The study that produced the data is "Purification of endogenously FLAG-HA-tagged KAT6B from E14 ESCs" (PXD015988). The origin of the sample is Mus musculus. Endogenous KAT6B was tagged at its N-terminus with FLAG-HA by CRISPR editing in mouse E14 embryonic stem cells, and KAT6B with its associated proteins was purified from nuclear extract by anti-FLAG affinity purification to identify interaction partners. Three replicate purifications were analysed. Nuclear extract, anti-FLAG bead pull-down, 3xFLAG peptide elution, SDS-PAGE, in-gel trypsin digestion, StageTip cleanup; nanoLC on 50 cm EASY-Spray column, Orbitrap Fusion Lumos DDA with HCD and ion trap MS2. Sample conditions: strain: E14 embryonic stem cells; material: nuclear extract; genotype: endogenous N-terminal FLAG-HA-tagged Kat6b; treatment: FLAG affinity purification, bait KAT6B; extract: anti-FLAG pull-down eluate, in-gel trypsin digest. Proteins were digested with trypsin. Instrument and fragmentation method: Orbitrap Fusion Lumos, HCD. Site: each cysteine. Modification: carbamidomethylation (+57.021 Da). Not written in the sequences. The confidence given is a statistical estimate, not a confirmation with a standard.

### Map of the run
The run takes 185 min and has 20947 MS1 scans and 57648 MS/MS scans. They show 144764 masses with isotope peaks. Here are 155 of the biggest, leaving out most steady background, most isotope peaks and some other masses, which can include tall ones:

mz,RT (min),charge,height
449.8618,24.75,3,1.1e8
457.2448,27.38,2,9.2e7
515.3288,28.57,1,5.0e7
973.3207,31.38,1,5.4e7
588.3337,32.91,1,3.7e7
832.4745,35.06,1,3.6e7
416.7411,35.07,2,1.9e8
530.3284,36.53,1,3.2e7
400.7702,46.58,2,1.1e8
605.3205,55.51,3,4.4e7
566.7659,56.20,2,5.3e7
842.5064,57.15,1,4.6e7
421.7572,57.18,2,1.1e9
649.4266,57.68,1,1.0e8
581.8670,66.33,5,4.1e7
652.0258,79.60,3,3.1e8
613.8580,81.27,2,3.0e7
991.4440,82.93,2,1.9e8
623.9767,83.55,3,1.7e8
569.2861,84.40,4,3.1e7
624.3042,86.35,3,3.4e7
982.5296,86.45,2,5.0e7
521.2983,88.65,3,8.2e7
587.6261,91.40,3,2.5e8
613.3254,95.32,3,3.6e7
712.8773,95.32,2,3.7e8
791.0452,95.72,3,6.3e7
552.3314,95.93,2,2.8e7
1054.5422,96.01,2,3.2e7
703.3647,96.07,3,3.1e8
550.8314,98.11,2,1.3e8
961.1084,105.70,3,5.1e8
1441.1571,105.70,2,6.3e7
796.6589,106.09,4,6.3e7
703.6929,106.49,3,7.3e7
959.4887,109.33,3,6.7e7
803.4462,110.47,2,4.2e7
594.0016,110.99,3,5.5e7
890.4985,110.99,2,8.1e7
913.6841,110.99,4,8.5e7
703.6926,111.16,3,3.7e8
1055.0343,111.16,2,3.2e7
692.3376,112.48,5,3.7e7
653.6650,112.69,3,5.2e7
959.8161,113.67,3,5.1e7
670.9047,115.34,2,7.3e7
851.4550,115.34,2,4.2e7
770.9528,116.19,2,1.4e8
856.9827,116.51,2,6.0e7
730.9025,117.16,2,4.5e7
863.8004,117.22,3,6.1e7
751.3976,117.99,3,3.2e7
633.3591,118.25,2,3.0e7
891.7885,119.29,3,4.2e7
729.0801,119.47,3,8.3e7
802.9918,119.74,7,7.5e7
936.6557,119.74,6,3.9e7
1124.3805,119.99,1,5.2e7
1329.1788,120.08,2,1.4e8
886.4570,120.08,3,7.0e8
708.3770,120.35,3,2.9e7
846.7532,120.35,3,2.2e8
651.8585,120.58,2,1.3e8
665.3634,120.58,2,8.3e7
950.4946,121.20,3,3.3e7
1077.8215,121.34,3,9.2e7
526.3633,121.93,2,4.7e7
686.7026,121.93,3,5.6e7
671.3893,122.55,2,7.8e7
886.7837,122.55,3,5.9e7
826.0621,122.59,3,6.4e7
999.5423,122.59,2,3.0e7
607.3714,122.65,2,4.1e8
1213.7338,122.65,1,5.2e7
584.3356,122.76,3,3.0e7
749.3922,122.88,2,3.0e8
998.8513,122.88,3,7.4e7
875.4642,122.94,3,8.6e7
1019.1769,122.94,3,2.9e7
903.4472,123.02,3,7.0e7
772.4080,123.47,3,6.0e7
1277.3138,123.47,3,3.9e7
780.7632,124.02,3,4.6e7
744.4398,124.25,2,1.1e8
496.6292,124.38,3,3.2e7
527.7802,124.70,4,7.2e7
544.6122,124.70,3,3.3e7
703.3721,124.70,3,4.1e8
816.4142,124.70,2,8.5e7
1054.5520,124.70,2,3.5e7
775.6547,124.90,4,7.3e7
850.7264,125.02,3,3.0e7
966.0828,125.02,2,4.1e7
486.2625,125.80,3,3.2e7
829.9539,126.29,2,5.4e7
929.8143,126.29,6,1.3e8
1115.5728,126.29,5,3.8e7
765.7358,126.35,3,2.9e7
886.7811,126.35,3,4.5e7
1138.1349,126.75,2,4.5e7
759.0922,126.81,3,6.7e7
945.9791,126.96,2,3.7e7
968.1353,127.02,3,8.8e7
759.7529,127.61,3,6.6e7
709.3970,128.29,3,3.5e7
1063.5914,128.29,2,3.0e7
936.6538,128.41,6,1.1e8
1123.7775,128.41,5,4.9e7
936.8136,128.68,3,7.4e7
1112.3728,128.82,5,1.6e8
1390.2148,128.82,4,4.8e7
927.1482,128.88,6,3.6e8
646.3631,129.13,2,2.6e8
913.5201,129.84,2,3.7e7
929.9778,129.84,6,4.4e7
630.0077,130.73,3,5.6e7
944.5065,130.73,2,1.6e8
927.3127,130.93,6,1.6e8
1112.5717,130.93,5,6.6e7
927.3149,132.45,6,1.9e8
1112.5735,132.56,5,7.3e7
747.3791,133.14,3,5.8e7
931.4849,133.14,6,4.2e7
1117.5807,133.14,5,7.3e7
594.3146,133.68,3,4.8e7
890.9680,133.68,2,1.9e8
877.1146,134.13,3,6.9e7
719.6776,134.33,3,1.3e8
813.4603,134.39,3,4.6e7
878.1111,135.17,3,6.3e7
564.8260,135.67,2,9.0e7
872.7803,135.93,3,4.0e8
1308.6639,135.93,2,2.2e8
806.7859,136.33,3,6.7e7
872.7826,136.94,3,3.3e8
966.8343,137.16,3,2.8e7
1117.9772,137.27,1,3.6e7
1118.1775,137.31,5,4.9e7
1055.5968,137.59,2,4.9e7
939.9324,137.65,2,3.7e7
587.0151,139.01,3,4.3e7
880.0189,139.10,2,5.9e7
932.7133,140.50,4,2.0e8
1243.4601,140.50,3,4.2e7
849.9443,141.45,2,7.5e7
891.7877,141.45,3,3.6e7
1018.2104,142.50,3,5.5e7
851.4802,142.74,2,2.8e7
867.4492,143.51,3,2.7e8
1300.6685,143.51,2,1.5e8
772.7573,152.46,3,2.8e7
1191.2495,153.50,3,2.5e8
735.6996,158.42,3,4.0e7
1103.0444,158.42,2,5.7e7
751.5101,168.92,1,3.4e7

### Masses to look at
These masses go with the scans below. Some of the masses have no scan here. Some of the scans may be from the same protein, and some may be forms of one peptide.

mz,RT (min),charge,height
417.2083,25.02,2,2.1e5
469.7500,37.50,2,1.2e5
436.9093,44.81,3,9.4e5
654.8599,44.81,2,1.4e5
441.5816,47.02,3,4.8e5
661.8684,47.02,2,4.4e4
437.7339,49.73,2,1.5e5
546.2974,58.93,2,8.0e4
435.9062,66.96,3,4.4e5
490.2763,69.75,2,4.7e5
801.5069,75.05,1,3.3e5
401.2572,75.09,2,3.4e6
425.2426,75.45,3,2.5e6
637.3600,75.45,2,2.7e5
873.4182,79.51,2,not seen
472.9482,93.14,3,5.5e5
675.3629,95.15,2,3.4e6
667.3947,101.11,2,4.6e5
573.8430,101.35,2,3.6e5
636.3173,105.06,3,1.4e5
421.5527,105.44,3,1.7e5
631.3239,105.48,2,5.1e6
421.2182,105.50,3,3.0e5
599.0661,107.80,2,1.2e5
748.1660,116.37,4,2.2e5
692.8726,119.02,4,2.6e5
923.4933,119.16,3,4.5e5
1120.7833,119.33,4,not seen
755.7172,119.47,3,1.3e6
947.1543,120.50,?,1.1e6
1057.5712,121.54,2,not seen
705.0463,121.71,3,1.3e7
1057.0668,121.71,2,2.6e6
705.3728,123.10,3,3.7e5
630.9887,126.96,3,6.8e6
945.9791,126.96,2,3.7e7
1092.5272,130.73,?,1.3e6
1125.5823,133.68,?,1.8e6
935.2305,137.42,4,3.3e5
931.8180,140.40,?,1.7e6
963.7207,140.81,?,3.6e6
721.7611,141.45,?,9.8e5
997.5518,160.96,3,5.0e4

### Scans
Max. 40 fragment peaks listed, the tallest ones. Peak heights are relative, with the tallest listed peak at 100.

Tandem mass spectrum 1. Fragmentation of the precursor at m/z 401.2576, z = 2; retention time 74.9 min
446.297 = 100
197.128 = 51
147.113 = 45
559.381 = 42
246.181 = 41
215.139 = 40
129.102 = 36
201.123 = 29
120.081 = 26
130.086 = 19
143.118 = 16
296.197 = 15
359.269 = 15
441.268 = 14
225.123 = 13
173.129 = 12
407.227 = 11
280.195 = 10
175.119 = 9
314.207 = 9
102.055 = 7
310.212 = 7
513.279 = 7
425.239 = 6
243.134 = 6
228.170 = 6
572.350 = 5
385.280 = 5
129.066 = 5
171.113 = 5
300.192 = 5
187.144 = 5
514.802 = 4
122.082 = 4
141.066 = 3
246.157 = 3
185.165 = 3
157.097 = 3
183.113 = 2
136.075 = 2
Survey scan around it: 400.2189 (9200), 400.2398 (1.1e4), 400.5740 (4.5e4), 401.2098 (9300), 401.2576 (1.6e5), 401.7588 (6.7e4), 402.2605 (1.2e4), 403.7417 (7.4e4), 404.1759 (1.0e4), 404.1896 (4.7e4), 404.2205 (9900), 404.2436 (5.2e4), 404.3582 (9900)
Peptide matches:
1. ELISLVK - firm, 99%
Peak assignments:
147.113 → y1
246.181 → y2
359.269 → y3
446.297 → y4
559.381 → y5
280.195 → y5^2+
243.134 → b2
129.102 → y1-18
130.086 → y1-17
228.170 → y2-18
225.123 → b2-18
425.239 → b4-18
102.055 → a1
215.139 → a2
173.129 → IS-28 internal
183.113 → IS-18 internal
201.123 → IS internal
296.197 → LIS-18 internal
300.192 → SLV internal
314.207 → LIS internal

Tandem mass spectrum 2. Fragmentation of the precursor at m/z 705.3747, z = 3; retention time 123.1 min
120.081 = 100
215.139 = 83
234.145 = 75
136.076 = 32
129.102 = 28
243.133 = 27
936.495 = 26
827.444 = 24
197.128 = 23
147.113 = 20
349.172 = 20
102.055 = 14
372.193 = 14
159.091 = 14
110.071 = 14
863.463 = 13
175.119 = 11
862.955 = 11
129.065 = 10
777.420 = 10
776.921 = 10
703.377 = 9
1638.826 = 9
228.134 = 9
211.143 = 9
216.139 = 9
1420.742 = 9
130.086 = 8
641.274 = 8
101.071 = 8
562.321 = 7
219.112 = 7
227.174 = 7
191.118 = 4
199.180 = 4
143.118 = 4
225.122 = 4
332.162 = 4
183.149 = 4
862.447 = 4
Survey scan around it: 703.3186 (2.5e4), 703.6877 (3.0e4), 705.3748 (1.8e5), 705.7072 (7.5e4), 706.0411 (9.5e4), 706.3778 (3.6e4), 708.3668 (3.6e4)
Peptide matches:
1. EIFATFTRPLALLYEN[+0.9840]SK - firm, 99%
Peak assignments:
147.113 → y1
234.145 → y2
349.172 → y3
641.274 → y5
703.377 → y12^2+
776.921 → y13^2+
827.444 → y14^2+
862.955 → y15^2+
936.495 → y16^2+
243.133 → b2
129.102 → y1-18
130.086 → y1-17
225.122 → b2-18
372.193 → b3-18
102.055 → a1
215.139 → a2
183.149 → PL-28 internal
191.118 → FA-28 internal
199.180 → LL-28 internal
211.143 → PL internal
219.112 → FA internal
227.174 → LL internal
120.081 → immonium F
136.076 → immonium Y
777.420 → y13^2+ isotope
863.463 → y15^2+ isotope

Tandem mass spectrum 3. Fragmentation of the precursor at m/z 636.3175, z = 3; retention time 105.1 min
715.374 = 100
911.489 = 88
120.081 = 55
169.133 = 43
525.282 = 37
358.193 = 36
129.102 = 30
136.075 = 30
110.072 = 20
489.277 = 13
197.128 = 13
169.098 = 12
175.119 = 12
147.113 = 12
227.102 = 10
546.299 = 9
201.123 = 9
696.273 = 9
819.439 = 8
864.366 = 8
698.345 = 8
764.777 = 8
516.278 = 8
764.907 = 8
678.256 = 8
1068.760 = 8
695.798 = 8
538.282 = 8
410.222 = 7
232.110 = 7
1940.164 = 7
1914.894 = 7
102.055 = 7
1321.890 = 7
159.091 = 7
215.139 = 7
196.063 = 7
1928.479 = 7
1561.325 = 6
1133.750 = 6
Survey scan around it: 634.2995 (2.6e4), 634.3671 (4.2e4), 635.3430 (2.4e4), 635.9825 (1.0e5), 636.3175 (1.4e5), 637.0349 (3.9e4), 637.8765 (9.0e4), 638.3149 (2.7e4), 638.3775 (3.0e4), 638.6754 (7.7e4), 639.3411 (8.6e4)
Peptide matches:
1. CVDSSFVSLPVPESNLR at M+1 - good, 90%
Peak assignments:
175.119 → y1
489.277 → y4
715.374 → y6
358.193 → y6^2+
911.489 → y8
696.273 → b6
698.345 → y6-17
678.256 → b6-18
864.366 → b8-18
232.110 → a2
169.133 → PV-28 internal
197.128 → PV internal
201.123 → SL internal
227.102 → PE internal
102.055 → immonium E
120.081 → immonium F

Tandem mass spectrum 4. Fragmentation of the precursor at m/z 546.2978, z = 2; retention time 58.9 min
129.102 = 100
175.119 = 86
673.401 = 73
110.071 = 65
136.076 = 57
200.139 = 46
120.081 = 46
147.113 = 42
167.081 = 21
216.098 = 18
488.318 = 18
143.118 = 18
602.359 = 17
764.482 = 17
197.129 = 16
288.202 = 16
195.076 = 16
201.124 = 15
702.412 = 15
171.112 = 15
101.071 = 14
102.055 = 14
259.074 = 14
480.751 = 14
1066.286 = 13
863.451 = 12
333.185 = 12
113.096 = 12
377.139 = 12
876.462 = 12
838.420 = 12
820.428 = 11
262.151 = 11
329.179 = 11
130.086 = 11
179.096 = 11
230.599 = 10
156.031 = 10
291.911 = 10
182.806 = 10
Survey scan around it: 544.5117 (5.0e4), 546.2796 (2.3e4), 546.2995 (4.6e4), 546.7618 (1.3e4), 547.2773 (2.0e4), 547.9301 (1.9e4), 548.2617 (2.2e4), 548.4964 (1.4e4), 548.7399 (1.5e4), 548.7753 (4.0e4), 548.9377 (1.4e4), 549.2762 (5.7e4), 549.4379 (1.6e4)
Peptide matches:
1. LGTM[+15.9949]ANSIIR - firm, 99%
Peak assignments:
175.119 → y1
288.202 → y2
488.318 → y4
602.359 → y5
673.401 → y6
820.428 → y7
171.112 → b2
480.751 → y9-18^2+
143.118 → a2

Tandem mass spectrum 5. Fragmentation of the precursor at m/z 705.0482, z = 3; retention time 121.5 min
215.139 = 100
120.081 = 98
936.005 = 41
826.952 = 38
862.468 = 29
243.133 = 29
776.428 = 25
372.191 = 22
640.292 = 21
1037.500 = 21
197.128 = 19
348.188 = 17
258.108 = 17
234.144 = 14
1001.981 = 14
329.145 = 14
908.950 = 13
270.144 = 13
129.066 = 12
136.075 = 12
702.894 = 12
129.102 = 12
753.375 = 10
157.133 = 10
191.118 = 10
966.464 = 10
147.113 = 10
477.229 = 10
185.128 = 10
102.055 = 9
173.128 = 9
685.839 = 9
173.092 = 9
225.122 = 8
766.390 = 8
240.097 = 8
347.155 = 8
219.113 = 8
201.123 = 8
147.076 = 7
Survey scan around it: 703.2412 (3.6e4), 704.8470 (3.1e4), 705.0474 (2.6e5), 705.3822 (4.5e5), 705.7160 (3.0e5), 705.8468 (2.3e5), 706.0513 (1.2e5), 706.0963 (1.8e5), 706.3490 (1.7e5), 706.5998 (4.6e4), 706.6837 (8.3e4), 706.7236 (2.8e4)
Compared with scan 2, the neutral mass is about 0.98 Da lighter. Shared peaks include scan 2's b2, y1 and y2. Shifted by that mass, divided by the ion's charge: scan 2's y3 to 348.188, y5 to 640.292, y12^2+ to 702.894, y13^2+ to 776.428, y14^2+ to 826.952.
Peptide matches:
1. EIFATFTRPLALLYENSK - firm, 99%
Peak assignments:
147.113 → y1
234.144 → y2
348.188 → y3
477.229 → y4
640.292 → y5
753.375 → y6
702.894 → y12^2+
776.428 → y13^2+
826.952 → y14^2+
862.468 → y15^2+
936.005 → y16^2+
243.133 → b2
129.102 → y1-18
225.122 → b2-18
372.191 → b3-18
102.055 → a1
215.139 → a2
157.133 → LA-28 internal
173.092 → AT internal
185.128 → LA internal
191.118 → FA-28 internal
219.113 → FA internal
120.081 → immonium F
136.075 → immonium Y

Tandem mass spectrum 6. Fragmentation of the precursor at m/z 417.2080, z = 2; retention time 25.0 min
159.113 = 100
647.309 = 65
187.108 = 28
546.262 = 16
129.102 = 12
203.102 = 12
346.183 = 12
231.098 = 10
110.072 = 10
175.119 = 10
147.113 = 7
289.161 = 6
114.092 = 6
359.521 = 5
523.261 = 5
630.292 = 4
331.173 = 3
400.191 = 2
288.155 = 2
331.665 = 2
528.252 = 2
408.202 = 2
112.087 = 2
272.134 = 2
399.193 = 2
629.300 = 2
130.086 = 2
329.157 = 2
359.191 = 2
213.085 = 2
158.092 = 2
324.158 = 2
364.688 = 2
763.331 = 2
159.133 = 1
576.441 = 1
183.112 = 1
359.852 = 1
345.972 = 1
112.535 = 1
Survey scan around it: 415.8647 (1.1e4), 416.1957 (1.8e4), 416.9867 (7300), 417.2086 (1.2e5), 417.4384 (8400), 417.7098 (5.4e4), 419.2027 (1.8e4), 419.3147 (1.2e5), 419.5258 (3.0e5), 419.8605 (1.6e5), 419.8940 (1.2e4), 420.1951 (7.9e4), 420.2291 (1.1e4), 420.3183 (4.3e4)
Peptide matches:
1. SVTEAGNR - firm, 99%
Peak assignments:
175.119 → y1
289.161 → y2
346.183 → y3
546.262 → y5
647.309 → y6
324.158 → y6^2+
187.108 → b2
288.155 → b3
158.092 → y1-17
272.134 → y2-17
329.157 → y3-17
400.191 → y4-17
528.252 → y5-18
629.300 → y6-18
364.688 → y7-18^2+
159.113 → a2
408.202 → prec-18^2+
203.102 → TE-28 internal
213.085 → TE-18 internal
231.098 → TE internal
112.087 → immonium R-17

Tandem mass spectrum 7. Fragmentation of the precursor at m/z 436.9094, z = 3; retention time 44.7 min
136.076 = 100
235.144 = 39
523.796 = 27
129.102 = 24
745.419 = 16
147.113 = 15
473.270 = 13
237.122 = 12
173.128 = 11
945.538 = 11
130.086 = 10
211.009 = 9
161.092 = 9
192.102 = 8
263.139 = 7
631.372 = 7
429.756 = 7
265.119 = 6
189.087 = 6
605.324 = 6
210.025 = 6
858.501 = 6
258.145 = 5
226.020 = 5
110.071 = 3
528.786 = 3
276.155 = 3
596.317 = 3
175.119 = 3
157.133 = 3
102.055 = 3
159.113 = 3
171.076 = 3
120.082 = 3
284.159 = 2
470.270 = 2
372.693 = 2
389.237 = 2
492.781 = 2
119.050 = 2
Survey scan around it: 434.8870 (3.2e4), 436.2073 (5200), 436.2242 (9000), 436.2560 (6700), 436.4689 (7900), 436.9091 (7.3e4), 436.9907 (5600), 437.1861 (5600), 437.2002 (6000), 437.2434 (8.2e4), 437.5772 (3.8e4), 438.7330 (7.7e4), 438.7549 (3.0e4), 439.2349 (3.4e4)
Peptide matches:
1. VYTSLNNKLEK - firm, 99%
Peak assignments:
147.113 → y1
276.155 → y2
389.237 → y3
631.372 → y5
745.419 → y6
858.501 → y7
429.756 → y7^2+
945.538 → y8
473.270 → y8^2+
523.796 → y9^2+
605.324 → y10^2+
263.139 → b2
129.102 → y1-18
130.086 → y1-17
258.145 → y2-18
596.317 → y10-18^2+
235.144 → a2
161.092 → TS-28 internal
171.076 → TS-18 internal
189.087 → TS internal
237.122 → YT-28 internal
265.119 → YT internal
470.270 → LNNK internal
102.055 → immonium E
136.076 → immonium Y

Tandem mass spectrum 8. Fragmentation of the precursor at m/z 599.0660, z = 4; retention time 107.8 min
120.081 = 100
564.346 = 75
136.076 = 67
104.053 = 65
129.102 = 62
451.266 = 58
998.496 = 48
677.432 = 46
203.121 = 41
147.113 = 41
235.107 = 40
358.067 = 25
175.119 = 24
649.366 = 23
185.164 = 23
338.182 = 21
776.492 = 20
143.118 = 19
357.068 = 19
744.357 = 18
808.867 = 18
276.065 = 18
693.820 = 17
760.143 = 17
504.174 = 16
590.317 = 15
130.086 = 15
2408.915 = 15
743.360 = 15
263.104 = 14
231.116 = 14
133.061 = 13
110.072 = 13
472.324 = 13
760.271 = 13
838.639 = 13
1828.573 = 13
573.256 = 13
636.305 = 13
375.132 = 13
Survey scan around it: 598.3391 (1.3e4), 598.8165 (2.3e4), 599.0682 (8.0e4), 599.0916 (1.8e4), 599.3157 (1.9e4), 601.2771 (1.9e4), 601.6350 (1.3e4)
Peptide matches:
1. ISHIIIVMVDCIDFSPYNKK at M+1 - firm, 99%
Peak assignments:
147.113 → y1
649.366 → y5
998.496 → y8
636.305 → y10^2+
693.820 → y11^2+
743.360 → y12^2+
808.867 → y13^2+
338.182 → b3
451.266 → b4
564.346 → b5
677.432 → b6
776.492 → b7
129.102 → y1-18
130.086 → y1-17
203.121 → VM-28 internal
231.116 → VM internal
235.107 → FS internal
263.104 → DF internal
276.065 → DC internal
375.132 → VDC internal
504.174 → DCID internal
104.053 → immonium M
110.072 → immonium H
120.081 → immonium F
136.076 → immonium Y

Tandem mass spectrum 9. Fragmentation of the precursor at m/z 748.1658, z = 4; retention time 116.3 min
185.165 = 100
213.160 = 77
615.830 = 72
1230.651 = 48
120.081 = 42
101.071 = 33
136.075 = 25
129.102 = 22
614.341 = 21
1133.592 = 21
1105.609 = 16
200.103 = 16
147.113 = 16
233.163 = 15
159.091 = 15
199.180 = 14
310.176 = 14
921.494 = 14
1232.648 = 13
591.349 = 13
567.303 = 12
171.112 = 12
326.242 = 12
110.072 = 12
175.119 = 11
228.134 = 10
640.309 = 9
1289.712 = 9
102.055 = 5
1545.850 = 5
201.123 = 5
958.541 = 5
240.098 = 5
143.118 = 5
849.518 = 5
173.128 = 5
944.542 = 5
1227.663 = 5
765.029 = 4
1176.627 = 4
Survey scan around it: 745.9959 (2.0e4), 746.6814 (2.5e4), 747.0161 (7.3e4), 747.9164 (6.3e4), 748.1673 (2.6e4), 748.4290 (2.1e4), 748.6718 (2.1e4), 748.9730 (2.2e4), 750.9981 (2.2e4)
Peptide matches:
1. VLLFSLPHPEALLAQQPPDAMKPAIYK at M+2 - good, 90%
Peak assignments:
147.113 → y1
310.176 → y2
591.349 → y5
1133.592 → y10
567.303 → y10^2+
1230.651 → y11
615.830 → y11^2+
213.160 → b2
326.242 → b3
129.102 → y1-18
185.165 → a2
173.128 → SL-28 internal
200.103 → AQ internal
201.123 → SL internal
640.309 → PPDAMK internal
101.071 → immonium Q
102.055 → immonium E
110.072 → immonium H
120.081 → immonium F
136.075 → immonium Y

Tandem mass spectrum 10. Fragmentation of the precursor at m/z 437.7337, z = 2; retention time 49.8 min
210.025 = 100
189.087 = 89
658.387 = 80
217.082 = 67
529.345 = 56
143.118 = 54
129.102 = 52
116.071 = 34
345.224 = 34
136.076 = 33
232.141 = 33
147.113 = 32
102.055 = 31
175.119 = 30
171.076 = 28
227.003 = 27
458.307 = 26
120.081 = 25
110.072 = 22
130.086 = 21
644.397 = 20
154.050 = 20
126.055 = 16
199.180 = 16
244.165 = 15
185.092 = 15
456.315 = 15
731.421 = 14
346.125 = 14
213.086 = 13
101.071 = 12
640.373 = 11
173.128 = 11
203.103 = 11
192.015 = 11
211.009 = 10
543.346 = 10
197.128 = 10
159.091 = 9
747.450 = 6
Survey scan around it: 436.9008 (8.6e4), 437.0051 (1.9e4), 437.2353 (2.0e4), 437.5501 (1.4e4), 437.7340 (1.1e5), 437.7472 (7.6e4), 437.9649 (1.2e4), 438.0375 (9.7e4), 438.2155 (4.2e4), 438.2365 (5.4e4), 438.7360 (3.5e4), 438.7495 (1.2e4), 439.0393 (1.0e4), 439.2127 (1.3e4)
Peptide matches:
1. SEEALIGR - firm, 99%
Peak assignments:
175.119 → y1
232.141 → y2
345.224 → y3
458.307 → y4
529.345 → y5
658.387 → y6
217.082 → b2
346.125 → b3
640.373 → y6-18
189.087 → a2
102.055 → immonium E

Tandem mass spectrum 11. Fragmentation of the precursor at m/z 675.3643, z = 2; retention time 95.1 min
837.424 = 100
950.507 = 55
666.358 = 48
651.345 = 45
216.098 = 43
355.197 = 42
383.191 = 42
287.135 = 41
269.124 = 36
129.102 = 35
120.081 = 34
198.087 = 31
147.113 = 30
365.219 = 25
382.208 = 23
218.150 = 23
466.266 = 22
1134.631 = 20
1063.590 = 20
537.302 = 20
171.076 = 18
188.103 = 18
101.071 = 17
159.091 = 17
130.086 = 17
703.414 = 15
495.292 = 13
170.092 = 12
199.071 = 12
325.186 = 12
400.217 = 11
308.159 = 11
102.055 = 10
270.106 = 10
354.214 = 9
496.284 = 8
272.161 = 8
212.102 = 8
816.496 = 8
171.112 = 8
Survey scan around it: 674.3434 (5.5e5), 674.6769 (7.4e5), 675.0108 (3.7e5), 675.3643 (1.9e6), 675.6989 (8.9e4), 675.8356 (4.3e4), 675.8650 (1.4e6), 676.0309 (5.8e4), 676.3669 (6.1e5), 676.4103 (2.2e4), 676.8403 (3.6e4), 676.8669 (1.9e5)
Peptide matches:
1. QSALLWNATFAK - firm, 99%
Peak assignments:
147.113 → y1
218.150 → y2
365.219 → y3
466.266 → y4
537.302 → y5
651.345 → y6
837.424 → y7
950.507 → y8
1063.590 → y9
1134.631 → y10
216.098 → b2
287.135 → b3
400.217 → b4
129.102 → y1-18
130.086 → y1-17
198.087 → b2-18
199.071 → b2-17
269.124 → b3-18
270.106 → b3-17
382.208 → b4-18
383.191 → b4-17
495.292 → b5-18
101.071 → a1
188.103 → a2
666.358 → prec-18^2+
272.161 → SAL internal
120.081 → immonium F
159.091 → immonium W

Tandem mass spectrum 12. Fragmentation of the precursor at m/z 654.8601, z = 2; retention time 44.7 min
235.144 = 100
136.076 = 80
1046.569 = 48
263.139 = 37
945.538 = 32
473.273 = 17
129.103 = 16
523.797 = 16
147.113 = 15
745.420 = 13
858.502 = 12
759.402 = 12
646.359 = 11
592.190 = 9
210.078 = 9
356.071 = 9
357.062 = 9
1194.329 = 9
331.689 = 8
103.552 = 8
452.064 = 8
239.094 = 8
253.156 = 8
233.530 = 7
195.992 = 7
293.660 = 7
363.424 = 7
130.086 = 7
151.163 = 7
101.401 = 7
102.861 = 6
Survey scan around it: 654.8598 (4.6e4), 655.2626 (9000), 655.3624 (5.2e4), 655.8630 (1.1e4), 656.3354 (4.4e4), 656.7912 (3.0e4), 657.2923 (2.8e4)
Same neutral mass as scan 7, at another charge and at about the same time. The peaks in common include scan 7's b2, y1, y6, y7, y8, y8^2+ and y9^2+.
Peptide matches:
1. VYTSLNNKLEK - firm, 99%
Peak assignments:
147.113 → y1
745.420 → y6
858.502 → y7
945.538 → y8
473.273 → y8^2+
523.797 → y9^2+
263.139 → b2
129.103 → y1-18
130.086 → y1-17
235.144 → a2
136.076 → immonium Y

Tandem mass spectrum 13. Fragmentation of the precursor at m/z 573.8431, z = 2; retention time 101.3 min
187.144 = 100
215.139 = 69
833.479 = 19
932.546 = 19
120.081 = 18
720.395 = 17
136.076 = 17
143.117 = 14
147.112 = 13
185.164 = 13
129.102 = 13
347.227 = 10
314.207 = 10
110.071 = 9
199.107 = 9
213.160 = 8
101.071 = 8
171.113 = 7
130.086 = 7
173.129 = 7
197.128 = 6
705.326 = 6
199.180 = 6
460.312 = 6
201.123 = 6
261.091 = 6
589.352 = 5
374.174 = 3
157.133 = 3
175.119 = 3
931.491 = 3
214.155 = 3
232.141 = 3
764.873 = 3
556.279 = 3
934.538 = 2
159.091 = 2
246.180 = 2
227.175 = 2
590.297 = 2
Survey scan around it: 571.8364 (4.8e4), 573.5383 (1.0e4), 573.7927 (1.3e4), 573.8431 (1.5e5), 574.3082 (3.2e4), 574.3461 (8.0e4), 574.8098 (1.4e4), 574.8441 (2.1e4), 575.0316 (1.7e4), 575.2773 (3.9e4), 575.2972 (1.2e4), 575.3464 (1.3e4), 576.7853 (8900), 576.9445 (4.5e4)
Peptide matches:
1. TLVLMEITVK - firm, 99%
Peak assignments:
147.112 → y1
246.180 → y2
347.227 → y3
460.312 → y4
589.352 → y5
720.395 → y6
833.479 → y7
932.546 → y8
215.139 → b2
314.207 → b3
129.102 → y1-18
130.086 → y1-17
197.128 → b2-18
187.144 → a2
173.129 → TV-28 internal
185.164 → LV-28 internal
201.123 → TV internal
213.160 → LV internal
261.091 → ME internal
374.174 → LME internal

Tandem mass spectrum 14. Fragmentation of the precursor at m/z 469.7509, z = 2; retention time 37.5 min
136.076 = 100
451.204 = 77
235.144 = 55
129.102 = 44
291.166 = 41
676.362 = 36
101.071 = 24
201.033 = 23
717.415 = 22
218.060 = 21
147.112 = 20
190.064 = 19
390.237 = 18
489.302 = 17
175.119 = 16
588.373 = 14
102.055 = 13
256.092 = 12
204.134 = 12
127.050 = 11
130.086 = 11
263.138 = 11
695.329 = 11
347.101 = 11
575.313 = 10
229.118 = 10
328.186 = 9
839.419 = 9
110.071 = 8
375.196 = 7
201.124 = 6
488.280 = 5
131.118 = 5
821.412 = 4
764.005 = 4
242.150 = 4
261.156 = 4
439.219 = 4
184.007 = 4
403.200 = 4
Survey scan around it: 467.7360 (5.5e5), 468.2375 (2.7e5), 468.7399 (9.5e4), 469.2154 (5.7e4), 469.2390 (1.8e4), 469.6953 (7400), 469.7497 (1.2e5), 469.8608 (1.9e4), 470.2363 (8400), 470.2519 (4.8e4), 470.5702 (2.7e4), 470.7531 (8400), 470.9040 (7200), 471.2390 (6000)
Relative to scan 12, the neutral mass is about 370.22 Da lighter. Recurring here: that scan's b2 and y1. Shifted by that mass: that scan's y6 to 375.196 (y3 here), y7 to 488.280 (y4 here), y8 to 575.313 (y5 here).
Peptide matches:
1. VYTSLNNK - firm, 99%
Peak assignments:
147.112 → y1
261.156 → y2
375.196 → y3
488.280 → y4
575.313 → y5
676.362 → y6
839.419 → y7
263.138 → b2
129.102 → y1-18
130.086 → y1-17
821.412 → y7-18
235.144 → a2
136.076 → immonium Y

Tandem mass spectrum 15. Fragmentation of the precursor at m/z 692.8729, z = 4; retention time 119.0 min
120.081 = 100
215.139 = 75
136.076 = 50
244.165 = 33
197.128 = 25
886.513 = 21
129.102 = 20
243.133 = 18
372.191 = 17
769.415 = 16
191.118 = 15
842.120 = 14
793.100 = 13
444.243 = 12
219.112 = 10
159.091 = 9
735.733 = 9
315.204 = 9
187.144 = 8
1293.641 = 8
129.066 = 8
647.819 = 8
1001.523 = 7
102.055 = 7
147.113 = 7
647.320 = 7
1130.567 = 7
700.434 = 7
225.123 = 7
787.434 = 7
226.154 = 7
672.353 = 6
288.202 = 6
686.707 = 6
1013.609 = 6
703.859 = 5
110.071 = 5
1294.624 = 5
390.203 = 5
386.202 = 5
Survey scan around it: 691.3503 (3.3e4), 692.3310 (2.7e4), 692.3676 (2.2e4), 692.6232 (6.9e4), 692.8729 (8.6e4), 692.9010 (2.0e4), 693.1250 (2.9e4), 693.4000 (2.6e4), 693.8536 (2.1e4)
Peptide matches:
1. EIFATFTRPLALLYENSKLDEAPK at M+2 - firm, 99%
Peak assignments:
147.113 → y1
244.165 → y2
315.204 → y3
444.243 → y4
672.353 → y6
1001.523 → y9
1130.567 → y10
1293.641 → y11
647.320 → y11^2+
703.859 → y12^2+
686.707 → y18^3+
735.733 → y19^3+
769.415 → y20^3+
793.100 → y21^3+
842.120 → y22^3+
243.133 → b2
390.203 → b3
129.102 → y1-18
226.154 → y2-18
225.123 → b2-18
372.191 → b3-18
102.055 → a1
215.139 → a2
191.118 → FA-28 internal
219.112 → FA internal
120.081 → immonium F
136.076 → immonium Y
647.819 → y11^2+ isotope

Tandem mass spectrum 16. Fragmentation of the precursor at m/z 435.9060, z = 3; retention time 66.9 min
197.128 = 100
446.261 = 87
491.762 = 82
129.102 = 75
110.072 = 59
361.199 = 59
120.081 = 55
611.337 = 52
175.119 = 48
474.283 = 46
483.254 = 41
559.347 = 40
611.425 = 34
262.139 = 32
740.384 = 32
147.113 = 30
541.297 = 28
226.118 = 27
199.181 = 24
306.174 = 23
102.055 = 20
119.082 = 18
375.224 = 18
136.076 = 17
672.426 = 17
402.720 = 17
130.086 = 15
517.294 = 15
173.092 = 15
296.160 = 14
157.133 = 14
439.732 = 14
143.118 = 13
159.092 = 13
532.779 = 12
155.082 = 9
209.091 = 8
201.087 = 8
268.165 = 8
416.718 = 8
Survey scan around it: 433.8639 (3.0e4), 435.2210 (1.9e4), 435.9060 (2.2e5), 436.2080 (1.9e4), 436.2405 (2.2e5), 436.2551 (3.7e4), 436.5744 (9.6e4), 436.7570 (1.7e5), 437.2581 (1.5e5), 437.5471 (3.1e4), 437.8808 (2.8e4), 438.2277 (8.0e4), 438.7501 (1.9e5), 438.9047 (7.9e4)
Peptide matches:
1. [-17.0265]-QLVNKEHLWR - firm, 99%
Peak assignments:
175.119 → y1
361.199 → y2
474.283 → y3
611.337 → y4
306.174 → y4^2+
740.384 → y5
491.762 → y7^2+
541.297 → y8^2+
416.718 → b7^2+
483.254 → y7-17^2+
532.779 → y8-17^2+
197.128 → a2
102.055 → immonium E
110.072 → immonium H
159.092 → immonium W

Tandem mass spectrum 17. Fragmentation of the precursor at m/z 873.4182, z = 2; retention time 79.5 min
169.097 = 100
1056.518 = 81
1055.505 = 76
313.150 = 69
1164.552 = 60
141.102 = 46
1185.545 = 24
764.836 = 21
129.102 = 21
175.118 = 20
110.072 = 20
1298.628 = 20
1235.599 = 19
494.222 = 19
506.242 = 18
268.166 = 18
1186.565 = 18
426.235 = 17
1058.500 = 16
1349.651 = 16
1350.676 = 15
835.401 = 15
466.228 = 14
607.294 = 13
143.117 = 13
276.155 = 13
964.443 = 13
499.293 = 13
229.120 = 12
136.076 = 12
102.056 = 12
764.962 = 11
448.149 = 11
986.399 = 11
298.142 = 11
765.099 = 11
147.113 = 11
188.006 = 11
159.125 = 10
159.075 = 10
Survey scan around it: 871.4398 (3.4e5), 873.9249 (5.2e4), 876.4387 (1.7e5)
Peptide matches:
1. PAVENASLEDLTTEEK - firm, 99%
Peak assignments:
147.113 → y1
276.155 → y2
506.242 → y4
607.294 → y5
835.401 → y7
964.443 → y8
1164.552 → y10
1235.599 → y11
1349.651 → y12
169.097 → b2
268.166 → b3
129.102 → y1-18
494.222 → b5-17
141.102 → a2
102.056 → immonium E

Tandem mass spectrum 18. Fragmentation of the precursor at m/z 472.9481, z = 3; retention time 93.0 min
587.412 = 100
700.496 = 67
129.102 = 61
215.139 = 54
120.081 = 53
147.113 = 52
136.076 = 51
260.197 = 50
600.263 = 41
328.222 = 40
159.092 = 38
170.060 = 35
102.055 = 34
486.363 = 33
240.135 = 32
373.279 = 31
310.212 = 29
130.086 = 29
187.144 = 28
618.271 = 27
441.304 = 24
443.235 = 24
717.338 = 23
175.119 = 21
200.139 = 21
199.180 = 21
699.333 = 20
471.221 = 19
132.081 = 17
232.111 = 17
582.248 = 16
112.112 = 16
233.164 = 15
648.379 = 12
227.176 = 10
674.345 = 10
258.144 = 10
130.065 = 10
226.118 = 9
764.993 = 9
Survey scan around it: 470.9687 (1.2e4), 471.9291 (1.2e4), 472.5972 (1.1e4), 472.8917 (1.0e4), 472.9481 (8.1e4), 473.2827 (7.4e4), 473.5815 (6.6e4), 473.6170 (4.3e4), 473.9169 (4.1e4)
Peptide matches:
1. EKSGSEVLTLLLK - firm, 99%
Peak assignments:
147.113 → y1
260.197 → y2
373.279 → y3
187.144 → y3^2+
486.363 → y4
587.412 → y5
700.496 → y6
258.144 → b2
618.271 → b6
717.338 → b7
129.102 → y1-18
130.086 → y1-17
240.135 → b2-18
471.221 → b5-18
600.263 → b6-18
699.333 → b7-18
102.055 → a1
199.180 → LL-28 internal
215.139 → LT internal
227.176 → LL internal
310.212 → LTL-18 internal
328.222 → LTL internal
441.304 → LTLL internal

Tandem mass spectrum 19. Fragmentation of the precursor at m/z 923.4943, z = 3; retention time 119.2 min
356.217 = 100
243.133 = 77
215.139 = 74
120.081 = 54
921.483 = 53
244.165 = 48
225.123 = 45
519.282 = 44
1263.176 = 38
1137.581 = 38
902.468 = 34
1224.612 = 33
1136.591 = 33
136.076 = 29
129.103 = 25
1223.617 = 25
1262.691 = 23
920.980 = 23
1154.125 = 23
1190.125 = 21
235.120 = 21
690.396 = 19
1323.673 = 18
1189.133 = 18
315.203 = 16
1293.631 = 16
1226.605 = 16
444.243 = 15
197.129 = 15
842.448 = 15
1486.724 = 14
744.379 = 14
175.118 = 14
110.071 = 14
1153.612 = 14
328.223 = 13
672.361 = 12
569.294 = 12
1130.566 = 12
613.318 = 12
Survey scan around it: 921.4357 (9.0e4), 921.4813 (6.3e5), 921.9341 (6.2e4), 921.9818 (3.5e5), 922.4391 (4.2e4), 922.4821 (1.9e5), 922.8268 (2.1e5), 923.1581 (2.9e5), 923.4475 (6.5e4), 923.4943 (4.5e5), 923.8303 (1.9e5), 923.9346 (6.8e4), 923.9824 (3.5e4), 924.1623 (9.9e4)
Peptide matches:
1. EIFATFTRPLALLYENSKLDEAPK at M+2 - good, 90%
Peak assignments:
244.165 → y2
315.203 → y3
444.243 → y4
672.361 → y6
1130.566 → y10
1293.631 → y11
1153.612 → y20^2+
1189.133 → y21^2+
1262.691 → y22^2+
243.133 → b2
129.103 → y1-18
225.123 → b2-18
215.139 → a2
519.282 → LLYE internal
120.081 → immonium F
136.076 → immonium Y

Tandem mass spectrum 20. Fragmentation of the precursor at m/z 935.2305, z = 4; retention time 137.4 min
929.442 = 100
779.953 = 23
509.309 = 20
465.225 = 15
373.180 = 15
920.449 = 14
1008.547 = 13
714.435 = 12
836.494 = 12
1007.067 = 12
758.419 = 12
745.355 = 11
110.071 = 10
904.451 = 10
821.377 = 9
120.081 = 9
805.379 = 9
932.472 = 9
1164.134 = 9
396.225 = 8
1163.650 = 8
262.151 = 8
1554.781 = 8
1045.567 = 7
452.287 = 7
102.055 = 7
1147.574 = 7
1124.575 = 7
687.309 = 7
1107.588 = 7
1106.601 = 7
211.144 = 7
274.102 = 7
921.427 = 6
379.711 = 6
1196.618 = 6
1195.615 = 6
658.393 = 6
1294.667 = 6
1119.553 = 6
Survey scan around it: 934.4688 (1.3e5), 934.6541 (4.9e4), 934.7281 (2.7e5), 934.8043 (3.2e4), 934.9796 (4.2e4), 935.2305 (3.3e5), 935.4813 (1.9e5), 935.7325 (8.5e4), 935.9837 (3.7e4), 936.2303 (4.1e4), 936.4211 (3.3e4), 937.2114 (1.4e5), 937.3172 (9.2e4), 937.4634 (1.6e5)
Peptide matches:
1. LGPQLPANFEQVCVPLIQSTISVDSIPSPQGNSSR at M+2 - tentative, 60%
2. something else - tentative, 40%
Peak assignments:
262.151 → y2
745.355 → y7
373.180 → y7^2+
929.442 → y9
465.225 → y9^2+
396.225 → b4
509.309 → b5
1195.615 → b11
1294.667 → b12
211.144 → LP internal
452.287 → PLIQ internal
687.309 → PANFEQ internal
102.055 → immonium E
120.081 → immonium F
1196.618 → b11 isotope

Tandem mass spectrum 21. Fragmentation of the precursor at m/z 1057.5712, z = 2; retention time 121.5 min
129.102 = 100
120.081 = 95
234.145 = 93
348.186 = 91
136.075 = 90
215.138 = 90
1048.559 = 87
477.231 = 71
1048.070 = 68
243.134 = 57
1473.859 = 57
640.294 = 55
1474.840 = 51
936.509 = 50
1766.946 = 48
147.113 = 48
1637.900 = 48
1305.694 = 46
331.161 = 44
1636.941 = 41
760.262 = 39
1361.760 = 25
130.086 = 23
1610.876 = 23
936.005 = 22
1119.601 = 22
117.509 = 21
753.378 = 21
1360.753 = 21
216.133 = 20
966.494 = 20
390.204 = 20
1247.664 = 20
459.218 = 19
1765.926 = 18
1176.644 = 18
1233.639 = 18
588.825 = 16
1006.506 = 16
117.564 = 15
Peptide matches:
1. EIFATFTRPLALLYENSK at M+1 - firm, 98%
Peak assignments:
147.113 → y1
234.145 → y2
348.186 → y3
477.231 → y4
640.294 → y5
753.378 → y6
936.005 → y16^2+
243.134 → b2
390.204 → b3
966.494 → b8
1176.644 → b10
588.825 → b10^2+
1247.664 → b11
1360.753 → b12
1473.859 → b13
1765.926 → b15
129.102 → y1-18
130.086 → y1-17
216.133 → y2-18
331.161 → y3-17
459.218 → y4-18
215.138 → a2
1048.070 → prec-18^2+
1048.559 → prec-17^2+
120.081 → immonium F
136.075 → immonium Y
936.509 → y16^2+ isotope
1361.760 → b12 isotope

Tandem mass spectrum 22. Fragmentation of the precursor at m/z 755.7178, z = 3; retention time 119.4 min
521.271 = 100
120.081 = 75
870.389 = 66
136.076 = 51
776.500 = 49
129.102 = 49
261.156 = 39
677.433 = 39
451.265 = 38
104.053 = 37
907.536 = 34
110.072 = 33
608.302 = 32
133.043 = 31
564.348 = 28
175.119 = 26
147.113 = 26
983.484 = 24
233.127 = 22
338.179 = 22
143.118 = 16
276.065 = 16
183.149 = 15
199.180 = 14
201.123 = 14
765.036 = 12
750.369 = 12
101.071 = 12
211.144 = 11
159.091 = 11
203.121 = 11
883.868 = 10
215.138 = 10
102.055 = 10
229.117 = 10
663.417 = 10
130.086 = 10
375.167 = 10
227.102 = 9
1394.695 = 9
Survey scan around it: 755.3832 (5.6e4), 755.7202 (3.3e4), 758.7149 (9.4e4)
Peptide matches:
1. ISHIIIVMVDCIDFSPYNK at M+1 - firm, 99%
Peak assignments:
147.113 → y1
261.156 → y2
521.271 → y4
608.302 → y5
870.389 → y7
983.484 → y8
201.123 → b2
338.179 → b3
451.265 → b4
564.348 → b5
677.433 → b6
776.500 → b7
907.536 → b8
129.102 → y1-18
130.086 → y1-17
229.117 → ID internal
276.065 → DC internal
375.167 → PYN internal
104.053 → immonium M
110.072 → immonium H
120.081 → immonium F
133.043 → immonium C(cam)
136.076 → immonium Y

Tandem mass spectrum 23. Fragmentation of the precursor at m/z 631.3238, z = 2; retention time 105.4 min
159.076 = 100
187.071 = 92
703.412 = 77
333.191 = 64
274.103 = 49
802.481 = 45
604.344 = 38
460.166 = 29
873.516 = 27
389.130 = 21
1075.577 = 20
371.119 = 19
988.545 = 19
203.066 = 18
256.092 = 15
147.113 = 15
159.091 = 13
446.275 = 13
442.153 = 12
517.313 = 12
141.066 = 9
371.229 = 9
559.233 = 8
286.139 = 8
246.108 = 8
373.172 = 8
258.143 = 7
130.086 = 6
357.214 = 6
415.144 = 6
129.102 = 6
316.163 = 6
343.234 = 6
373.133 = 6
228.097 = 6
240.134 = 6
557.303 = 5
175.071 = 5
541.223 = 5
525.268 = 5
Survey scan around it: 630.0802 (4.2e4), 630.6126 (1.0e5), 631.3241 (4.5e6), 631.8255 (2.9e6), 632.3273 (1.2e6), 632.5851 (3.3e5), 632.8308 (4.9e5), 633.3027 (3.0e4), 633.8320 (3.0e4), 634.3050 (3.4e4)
Peptide matches:
1. DASDAVVSAIWK - firm, 99%
Peak assignments:
147.113 → y1
333.191 → y2
446.275 → y3
517.313 → y4
604.344 → y5
703.412 → y6
802.481 → y7
873.516 → y8
988.545 → y9
1075.577 → y10
187.071 → b2
274.103 → b3
389.130 → b4
460.166 → b5
559.233 → b6
129.102 → y1-18
130.086 → y1-17
316.163 → y2-17
256.092 → b3-18
371.119 → b4-18
442.153 → b5-18
541.223 → b6-18
159.076 → a2
246.108 → a3
175.071 → SD-28 internal
203.066 → SD internal
240.134 → VSA-18 internal
258.143 → VSA internal
286.139 → DAV internal
357.214 → AVVS internal
371.229 → VSAI internal
373.172 → SDAV internal
159.091 → immonium W

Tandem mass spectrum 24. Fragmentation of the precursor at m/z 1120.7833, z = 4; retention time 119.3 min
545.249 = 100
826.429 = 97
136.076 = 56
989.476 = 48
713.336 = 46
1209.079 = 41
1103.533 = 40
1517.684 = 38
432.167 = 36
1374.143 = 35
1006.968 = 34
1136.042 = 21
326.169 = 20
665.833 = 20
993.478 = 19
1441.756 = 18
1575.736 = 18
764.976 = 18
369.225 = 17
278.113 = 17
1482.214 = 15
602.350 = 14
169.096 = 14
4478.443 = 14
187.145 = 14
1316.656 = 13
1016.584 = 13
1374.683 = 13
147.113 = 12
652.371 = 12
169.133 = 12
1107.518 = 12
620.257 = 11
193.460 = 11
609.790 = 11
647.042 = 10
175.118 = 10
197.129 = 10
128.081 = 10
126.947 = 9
Peptide matches:
1. RCDIPALYNNLDASQDTLFSAQFSQEESMESLTLTEKPK at M+3 - tentative, 60%
2. RCDIPALYNNLDASQDTLFSAQ[+0.9840]FSQEESMESLTLTEKPK at M+2 - speculative, 10%
3. RCDIPALYNNLDASQDTLFSAQFSQ[+0.9840]EESMESLTLTEKPK at M+2 - speculative, 10%
4. something else - speculative, 20%
Peak assignments for the leading candidate:
147.113 → y1
602.350 → y5
1016.584 → y9
1209.079 → y21^2+
432.167 → b3
545.249 → b4
713.336 → b6
826.429 → b7
989.476 → b8
1103.533 → b9
665.833 → b11^2+
169.096 → PA internal
278.113 → YN internal
326.169 → DIP internal
136.076 → immonium Y

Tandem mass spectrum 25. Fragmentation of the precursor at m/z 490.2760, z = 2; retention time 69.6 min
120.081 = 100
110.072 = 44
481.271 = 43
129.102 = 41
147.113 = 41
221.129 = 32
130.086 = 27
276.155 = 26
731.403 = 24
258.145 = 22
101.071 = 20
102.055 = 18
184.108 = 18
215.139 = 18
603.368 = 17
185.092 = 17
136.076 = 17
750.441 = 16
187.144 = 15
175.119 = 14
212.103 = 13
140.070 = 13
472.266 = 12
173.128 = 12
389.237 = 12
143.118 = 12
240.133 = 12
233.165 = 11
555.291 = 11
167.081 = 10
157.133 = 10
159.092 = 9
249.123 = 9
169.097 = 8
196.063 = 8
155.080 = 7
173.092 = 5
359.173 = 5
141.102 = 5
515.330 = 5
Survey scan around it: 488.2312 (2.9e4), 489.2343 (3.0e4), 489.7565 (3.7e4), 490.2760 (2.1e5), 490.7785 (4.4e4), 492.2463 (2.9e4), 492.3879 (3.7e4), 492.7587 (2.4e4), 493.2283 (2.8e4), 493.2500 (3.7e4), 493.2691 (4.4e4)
Peptide matches:
1. QTFITLEK - firm, 99%
Peak assignments:
147.113 → y1
276.155 → y2
389.237 → y3
603.368 → y5
750.441 → y6
129.102 → y1-18
130.086 → y1-17
258.145 → y2-18
212.103 → b2-18
359.173 → b3-18
101.071 → a1
481.271 → prec-18^2+
187.144 → IT-28 internal
215.139 → IT internal
221.129 → TF-28 internal
249.123 → TF internal
102.055 → immonium E
120.081 → immonium F

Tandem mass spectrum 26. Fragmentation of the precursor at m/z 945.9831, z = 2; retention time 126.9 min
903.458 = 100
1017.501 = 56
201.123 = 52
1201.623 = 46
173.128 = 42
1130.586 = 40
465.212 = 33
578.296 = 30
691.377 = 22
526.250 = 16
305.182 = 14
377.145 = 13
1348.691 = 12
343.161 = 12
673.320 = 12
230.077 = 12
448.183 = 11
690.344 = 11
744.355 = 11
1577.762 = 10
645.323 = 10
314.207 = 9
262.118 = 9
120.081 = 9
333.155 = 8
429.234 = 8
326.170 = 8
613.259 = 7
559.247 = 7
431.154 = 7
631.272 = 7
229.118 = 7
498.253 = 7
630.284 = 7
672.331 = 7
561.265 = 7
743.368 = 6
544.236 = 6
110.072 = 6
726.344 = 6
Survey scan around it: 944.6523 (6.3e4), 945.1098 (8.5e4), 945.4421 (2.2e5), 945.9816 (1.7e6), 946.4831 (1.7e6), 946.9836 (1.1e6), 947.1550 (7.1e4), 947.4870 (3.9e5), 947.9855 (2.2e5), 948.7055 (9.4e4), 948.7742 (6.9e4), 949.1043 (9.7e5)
Peptide matches:
1. SLIDNFALNPDILCSAK - firm, 99%
Peak assignments:
305.182 → y3
465.212 → y4
578.296 → y5
691.377 → y6
903.458 → y8
1017.501 → y9
1130.586 → y10
1201.623 → y11
1348.691 → y12
1577.762 → y14
201.123 → b2
314.207 → b3
429.234 → b4
690.344 → b6
448.183 → y4-17
561.265 → y5-17
526.250 → b5-17
672.331 → b6-18
673.320 → b6-17
743.368 → b7-18
744.355 → b7-17
173.128 → a2
229.118 → ID internal
230.077 → DN internal
262.118 → NF internal
326.170 → PDI internal
333.155 → NFA internal
343.161 → IDN internal
377.145 → DNF internal
120.081 → immonium F

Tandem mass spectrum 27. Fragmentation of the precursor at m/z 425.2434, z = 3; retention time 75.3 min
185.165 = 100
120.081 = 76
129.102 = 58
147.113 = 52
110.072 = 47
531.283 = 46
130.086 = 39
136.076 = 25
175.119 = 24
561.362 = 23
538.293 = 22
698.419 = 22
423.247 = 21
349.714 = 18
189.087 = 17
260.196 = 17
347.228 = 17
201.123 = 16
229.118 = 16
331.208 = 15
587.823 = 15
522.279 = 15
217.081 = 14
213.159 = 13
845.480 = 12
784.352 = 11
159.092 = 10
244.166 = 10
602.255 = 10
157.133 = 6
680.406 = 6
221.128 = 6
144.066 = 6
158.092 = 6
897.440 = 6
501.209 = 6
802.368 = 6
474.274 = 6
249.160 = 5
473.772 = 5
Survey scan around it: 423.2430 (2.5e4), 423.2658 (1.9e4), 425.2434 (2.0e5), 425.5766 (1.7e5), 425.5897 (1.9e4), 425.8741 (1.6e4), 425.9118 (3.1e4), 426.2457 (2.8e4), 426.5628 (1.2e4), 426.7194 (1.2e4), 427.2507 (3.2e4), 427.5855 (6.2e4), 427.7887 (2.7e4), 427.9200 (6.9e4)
Peptide matches:
1. VIDTFHTLSLK - firm, 99%
Peak assignments:
147.113 → y1
260.196 → y2
347.228 → y3
561.362 → y5
698.419 → y6
349.714 → y6^2+
845.480 → y7
423.247 → y7^2+
473.772 → y8^2+
531.283 → y9^2+
587.823 → y10^2+
213.159 → b2
129.102 → y1-18
130.086 → y1-17
680.406 → y6-18
522.279 → y9-18^2+
185.165 → a2
189.087 → DT-28 internal
201.123 → LS internal
217.081 → DT internal
229.118 → ID internal
501.209 → DTFH internal
110.072 → immonium H
120.081 → immonium F
474.274 → y8^2+ isotope

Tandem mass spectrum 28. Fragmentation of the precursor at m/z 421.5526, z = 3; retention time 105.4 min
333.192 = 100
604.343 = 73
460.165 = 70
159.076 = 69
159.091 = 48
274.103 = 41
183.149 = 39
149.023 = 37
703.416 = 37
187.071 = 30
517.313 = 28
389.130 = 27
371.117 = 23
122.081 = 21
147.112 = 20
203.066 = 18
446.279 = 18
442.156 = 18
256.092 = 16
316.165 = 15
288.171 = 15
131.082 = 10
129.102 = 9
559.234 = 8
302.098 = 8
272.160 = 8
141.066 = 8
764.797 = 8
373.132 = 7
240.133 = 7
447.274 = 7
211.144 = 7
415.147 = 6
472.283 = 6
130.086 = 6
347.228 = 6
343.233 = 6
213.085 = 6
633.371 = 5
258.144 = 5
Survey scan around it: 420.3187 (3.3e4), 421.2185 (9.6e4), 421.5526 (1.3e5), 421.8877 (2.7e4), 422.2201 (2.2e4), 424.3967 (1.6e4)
Peptide matches:
1. DASDAVVSAIWK at M+1 - firm, 99%
Peak assignments:
147.112 → y1
333.192 → y2
446.279 → y3
517.313 → y4
604.343 → y5
703.416 → y6
187.071 → b2
274.103 → b3
389.130 → b4
460.165 → b5
559.234 → b6
129.102 → y1-18
130.086 → y1-17
316.165 → y2-17
256.092 → b3-18
371.117 → b4-18
442.156 → b5-18
159.076 → a2
203.066 → SD internal
240.133 → VSA-18 internal
258.144 → VSA internal
272.160 → SAI internal
159.091 → immonium W

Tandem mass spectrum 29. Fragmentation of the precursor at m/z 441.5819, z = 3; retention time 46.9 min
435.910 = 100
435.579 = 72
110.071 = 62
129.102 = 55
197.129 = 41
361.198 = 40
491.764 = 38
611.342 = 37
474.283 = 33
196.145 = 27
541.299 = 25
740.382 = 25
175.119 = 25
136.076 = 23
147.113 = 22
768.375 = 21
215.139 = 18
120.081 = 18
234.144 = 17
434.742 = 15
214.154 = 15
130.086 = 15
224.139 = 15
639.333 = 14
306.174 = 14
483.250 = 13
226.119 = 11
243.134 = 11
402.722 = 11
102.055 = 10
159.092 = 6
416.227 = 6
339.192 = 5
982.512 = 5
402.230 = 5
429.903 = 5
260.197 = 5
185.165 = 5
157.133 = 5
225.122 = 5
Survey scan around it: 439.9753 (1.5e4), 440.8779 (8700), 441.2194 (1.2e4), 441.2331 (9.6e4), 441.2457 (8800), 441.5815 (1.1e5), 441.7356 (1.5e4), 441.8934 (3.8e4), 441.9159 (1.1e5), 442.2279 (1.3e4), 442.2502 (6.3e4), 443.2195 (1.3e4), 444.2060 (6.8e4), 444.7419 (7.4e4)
Against scan 16, this peptide measures about 17.03 Da heavier. The peaks in common include scan 16's y1, y2, y3, y4, y4^2+, y5, y7^2+ and y8^2+.
Peptide matches:
1. QLVNKEHLWR - firm, 99%
Peak assignments:
175.119 → y1
361.198 → y2
474.283 → y3
611.342 → y4
306.174 → y4^2+
740.382 → y5
434.742 → y6^2+
982.512 → y7
491.764 → y7^2+
541.299 → y8^2+
483.250 → y7-17^2+
224.139 → b2-18
225.122 → b2-17
416.227 → b7-18^2+
214.154 → a2
435.579 → prec-18^3+
435.910 → prec-17^3+
102.055 → immonium E
110.071 → immonium H
159.092 → immonium W

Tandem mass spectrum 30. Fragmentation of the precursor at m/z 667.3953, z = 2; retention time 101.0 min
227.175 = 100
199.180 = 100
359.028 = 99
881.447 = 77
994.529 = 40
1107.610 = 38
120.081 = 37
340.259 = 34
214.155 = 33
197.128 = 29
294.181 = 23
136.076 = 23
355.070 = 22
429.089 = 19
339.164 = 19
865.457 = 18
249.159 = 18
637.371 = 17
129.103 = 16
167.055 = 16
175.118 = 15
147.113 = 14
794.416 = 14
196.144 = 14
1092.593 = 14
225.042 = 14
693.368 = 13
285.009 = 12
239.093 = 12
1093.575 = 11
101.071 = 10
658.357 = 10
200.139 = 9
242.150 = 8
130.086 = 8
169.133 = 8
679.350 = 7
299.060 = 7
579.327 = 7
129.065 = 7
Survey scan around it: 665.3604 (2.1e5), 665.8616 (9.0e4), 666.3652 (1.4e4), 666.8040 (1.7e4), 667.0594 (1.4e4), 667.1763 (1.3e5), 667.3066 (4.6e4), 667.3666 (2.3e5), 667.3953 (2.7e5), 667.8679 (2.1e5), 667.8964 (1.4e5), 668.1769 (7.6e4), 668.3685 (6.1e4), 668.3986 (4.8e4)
Peptide matches:
1. LILISTNGSFIR - firm, 99%
Peak assignments:
175.118 → y1
579.327 → y5
693.368 → y6
794.416 → y7
881.447 → y8
994.529 → y9
1107.610 → y10
227.175 → b2
340.259 → b3
199.180 → a2
120.081 → immonium F

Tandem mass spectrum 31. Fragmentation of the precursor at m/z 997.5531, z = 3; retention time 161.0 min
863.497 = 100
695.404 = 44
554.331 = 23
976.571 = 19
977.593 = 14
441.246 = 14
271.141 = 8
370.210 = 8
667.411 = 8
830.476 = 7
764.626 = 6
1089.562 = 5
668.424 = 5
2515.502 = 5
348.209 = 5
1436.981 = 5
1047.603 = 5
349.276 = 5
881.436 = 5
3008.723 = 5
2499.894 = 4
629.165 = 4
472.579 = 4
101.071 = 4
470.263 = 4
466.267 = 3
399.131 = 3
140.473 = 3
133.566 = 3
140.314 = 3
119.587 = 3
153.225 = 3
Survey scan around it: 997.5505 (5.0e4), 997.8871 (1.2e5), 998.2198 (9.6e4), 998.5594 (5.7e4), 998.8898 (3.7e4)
Peptide matches:
1. AAQVALLYLQELAEELSTALPAPPLSGPK - good, 90%
Peak assignments:
695.404 → y7
348.209 → y7^2+
863.497 → y9
976.571 → y10
1047.603 → y11
271.141 → b3
370.210 → b4
441.246 → b5
554.331 → b6
667.411 → b7
830.476 → b8
101.071 → immonium Q

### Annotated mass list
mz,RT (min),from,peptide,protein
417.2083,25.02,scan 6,SVTEAGNR,Rif1
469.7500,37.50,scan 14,VYTSLNNK,Rif1
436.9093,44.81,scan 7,VYTSLNNKLEK,Rif1
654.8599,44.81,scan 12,VYTSLNNKLEK,Rif1
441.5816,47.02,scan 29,QLVNKEHLWR,Rif1
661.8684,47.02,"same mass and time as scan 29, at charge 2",QLVNKEHLWR,Rif1
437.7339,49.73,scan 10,SEEALIGR,Rif1
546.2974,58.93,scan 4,LGTM[+15.9949]ANSIIR,Rif1
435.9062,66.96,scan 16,[-17.0265]-QLVNKEHLWR,Rif1
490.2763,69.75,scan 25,QTFITLEK,Rif1
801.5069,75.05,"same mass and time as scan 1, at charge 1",ELISLVK,Rif1
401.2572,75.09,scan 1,ELISLVK,Rif1
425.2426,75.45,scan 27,VIDTFHTLSLK,Rif1
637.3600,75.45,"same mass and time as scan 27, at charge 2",VIDTFHTLSLK,Rif1
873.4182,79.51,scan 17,PAVENASLEDLTTEEK,Rif1
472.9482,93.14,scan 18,EKSGSEVLTLLLK,Rif1
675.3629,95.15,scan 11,QSALLWNATFAK,Rif1
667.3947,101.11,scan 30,LILISTNGSFIR,Wdr82
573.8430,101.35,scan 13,TLVLMEITVK,Rif1
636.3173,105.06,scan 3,CVDSSFVSLPVPESNLR at M+1,Rif1
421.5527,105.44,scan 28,DASDAVVSAIWK at M+1,Rif1
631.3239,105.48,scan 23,DASDAVVSAIWK,Rif1
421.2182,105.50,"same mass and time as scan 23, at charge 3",DASDAVVSAIWK,Rif1
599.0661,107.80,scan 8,ISHIIIVMVDCIDFSPYNKK at M+1,Rif1
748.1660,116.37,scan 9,VLLFSLPHPEALLAQQPPDAMKPAIYK at M+2,Gtf3c2
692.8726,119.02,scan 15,EIFATFTRPLALLYENSKLDEAPK at M+2,Rif1
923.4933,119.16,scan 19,EIFATFTRPLALLYENSKLDEAPK at M+2,Rif1
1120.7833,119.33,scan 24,RCDIPALYNNLDASQDTLFSAQFSQEESMESLTLTEKPK at M+3 (uncertain),"Rif1, if the peptide is right"
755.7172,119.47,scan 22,ISHIIIVMVDCIDFSPYNK at M+1,Rif1
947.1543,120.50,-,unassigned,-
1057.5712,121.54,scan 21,EIFATFTRPLALLYENSK at M+1,Rif1
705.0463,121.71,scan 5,EIFATFTRPLALLYENSK,Rif1
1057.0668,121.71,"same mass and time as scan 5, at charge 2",EIFATFTRPLALLYENSK,Rif1
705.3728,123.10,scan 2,EIFATFTRPLALLYEN[+0.9840]SK,Rif1
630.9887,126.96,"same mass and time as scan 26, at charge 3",SLIDNFALNPDILCSAK,Rif1
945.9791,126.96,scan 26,SLIDNFALNPDILCSAK,Rif1
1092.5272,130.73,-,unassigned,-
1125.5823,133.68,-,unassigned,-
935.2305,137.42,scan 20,LGPQLPANFEQVCVPLIQSTISVDSIPSPQGNSSR at M+2 (uncertain),"Rif1, if the peptide is right"
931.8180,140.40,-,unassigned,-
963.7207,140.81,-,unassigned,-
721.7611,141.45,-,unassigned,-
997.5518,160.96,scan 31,AAQVALLYLQELAEELSTALPAPPLSGPK,Gtf3c2

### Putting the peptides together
- Scans 1, 2, 3, 4, 5, 6, 7, 8, 10, 11, 12, 13, 14, 15, 16, 17, 18, 19, 21, 22, 23, 25, 26, 27, 28 and 29: 20 peptides of Telomere-associated protein RIF1 (Rif1, Q6PR54). These scans cover residues 299-315, 488-514, 516-528, 544-553, 635-644, 753-772, 807-817, 850-884, 927-938, 1214-1221, 1345-1360, 1641-1657, 2003-2010 and 2396-2405 of its 2419 residues. Scans 20 and 24 may belong here too.
- Scans 9 and 31: 2 peptides of General transcription factor 3C polypeptide 2 (Gtf3c2, Q8BL74). These scans cover residues 185-213 and 504-530 of its 907 residues.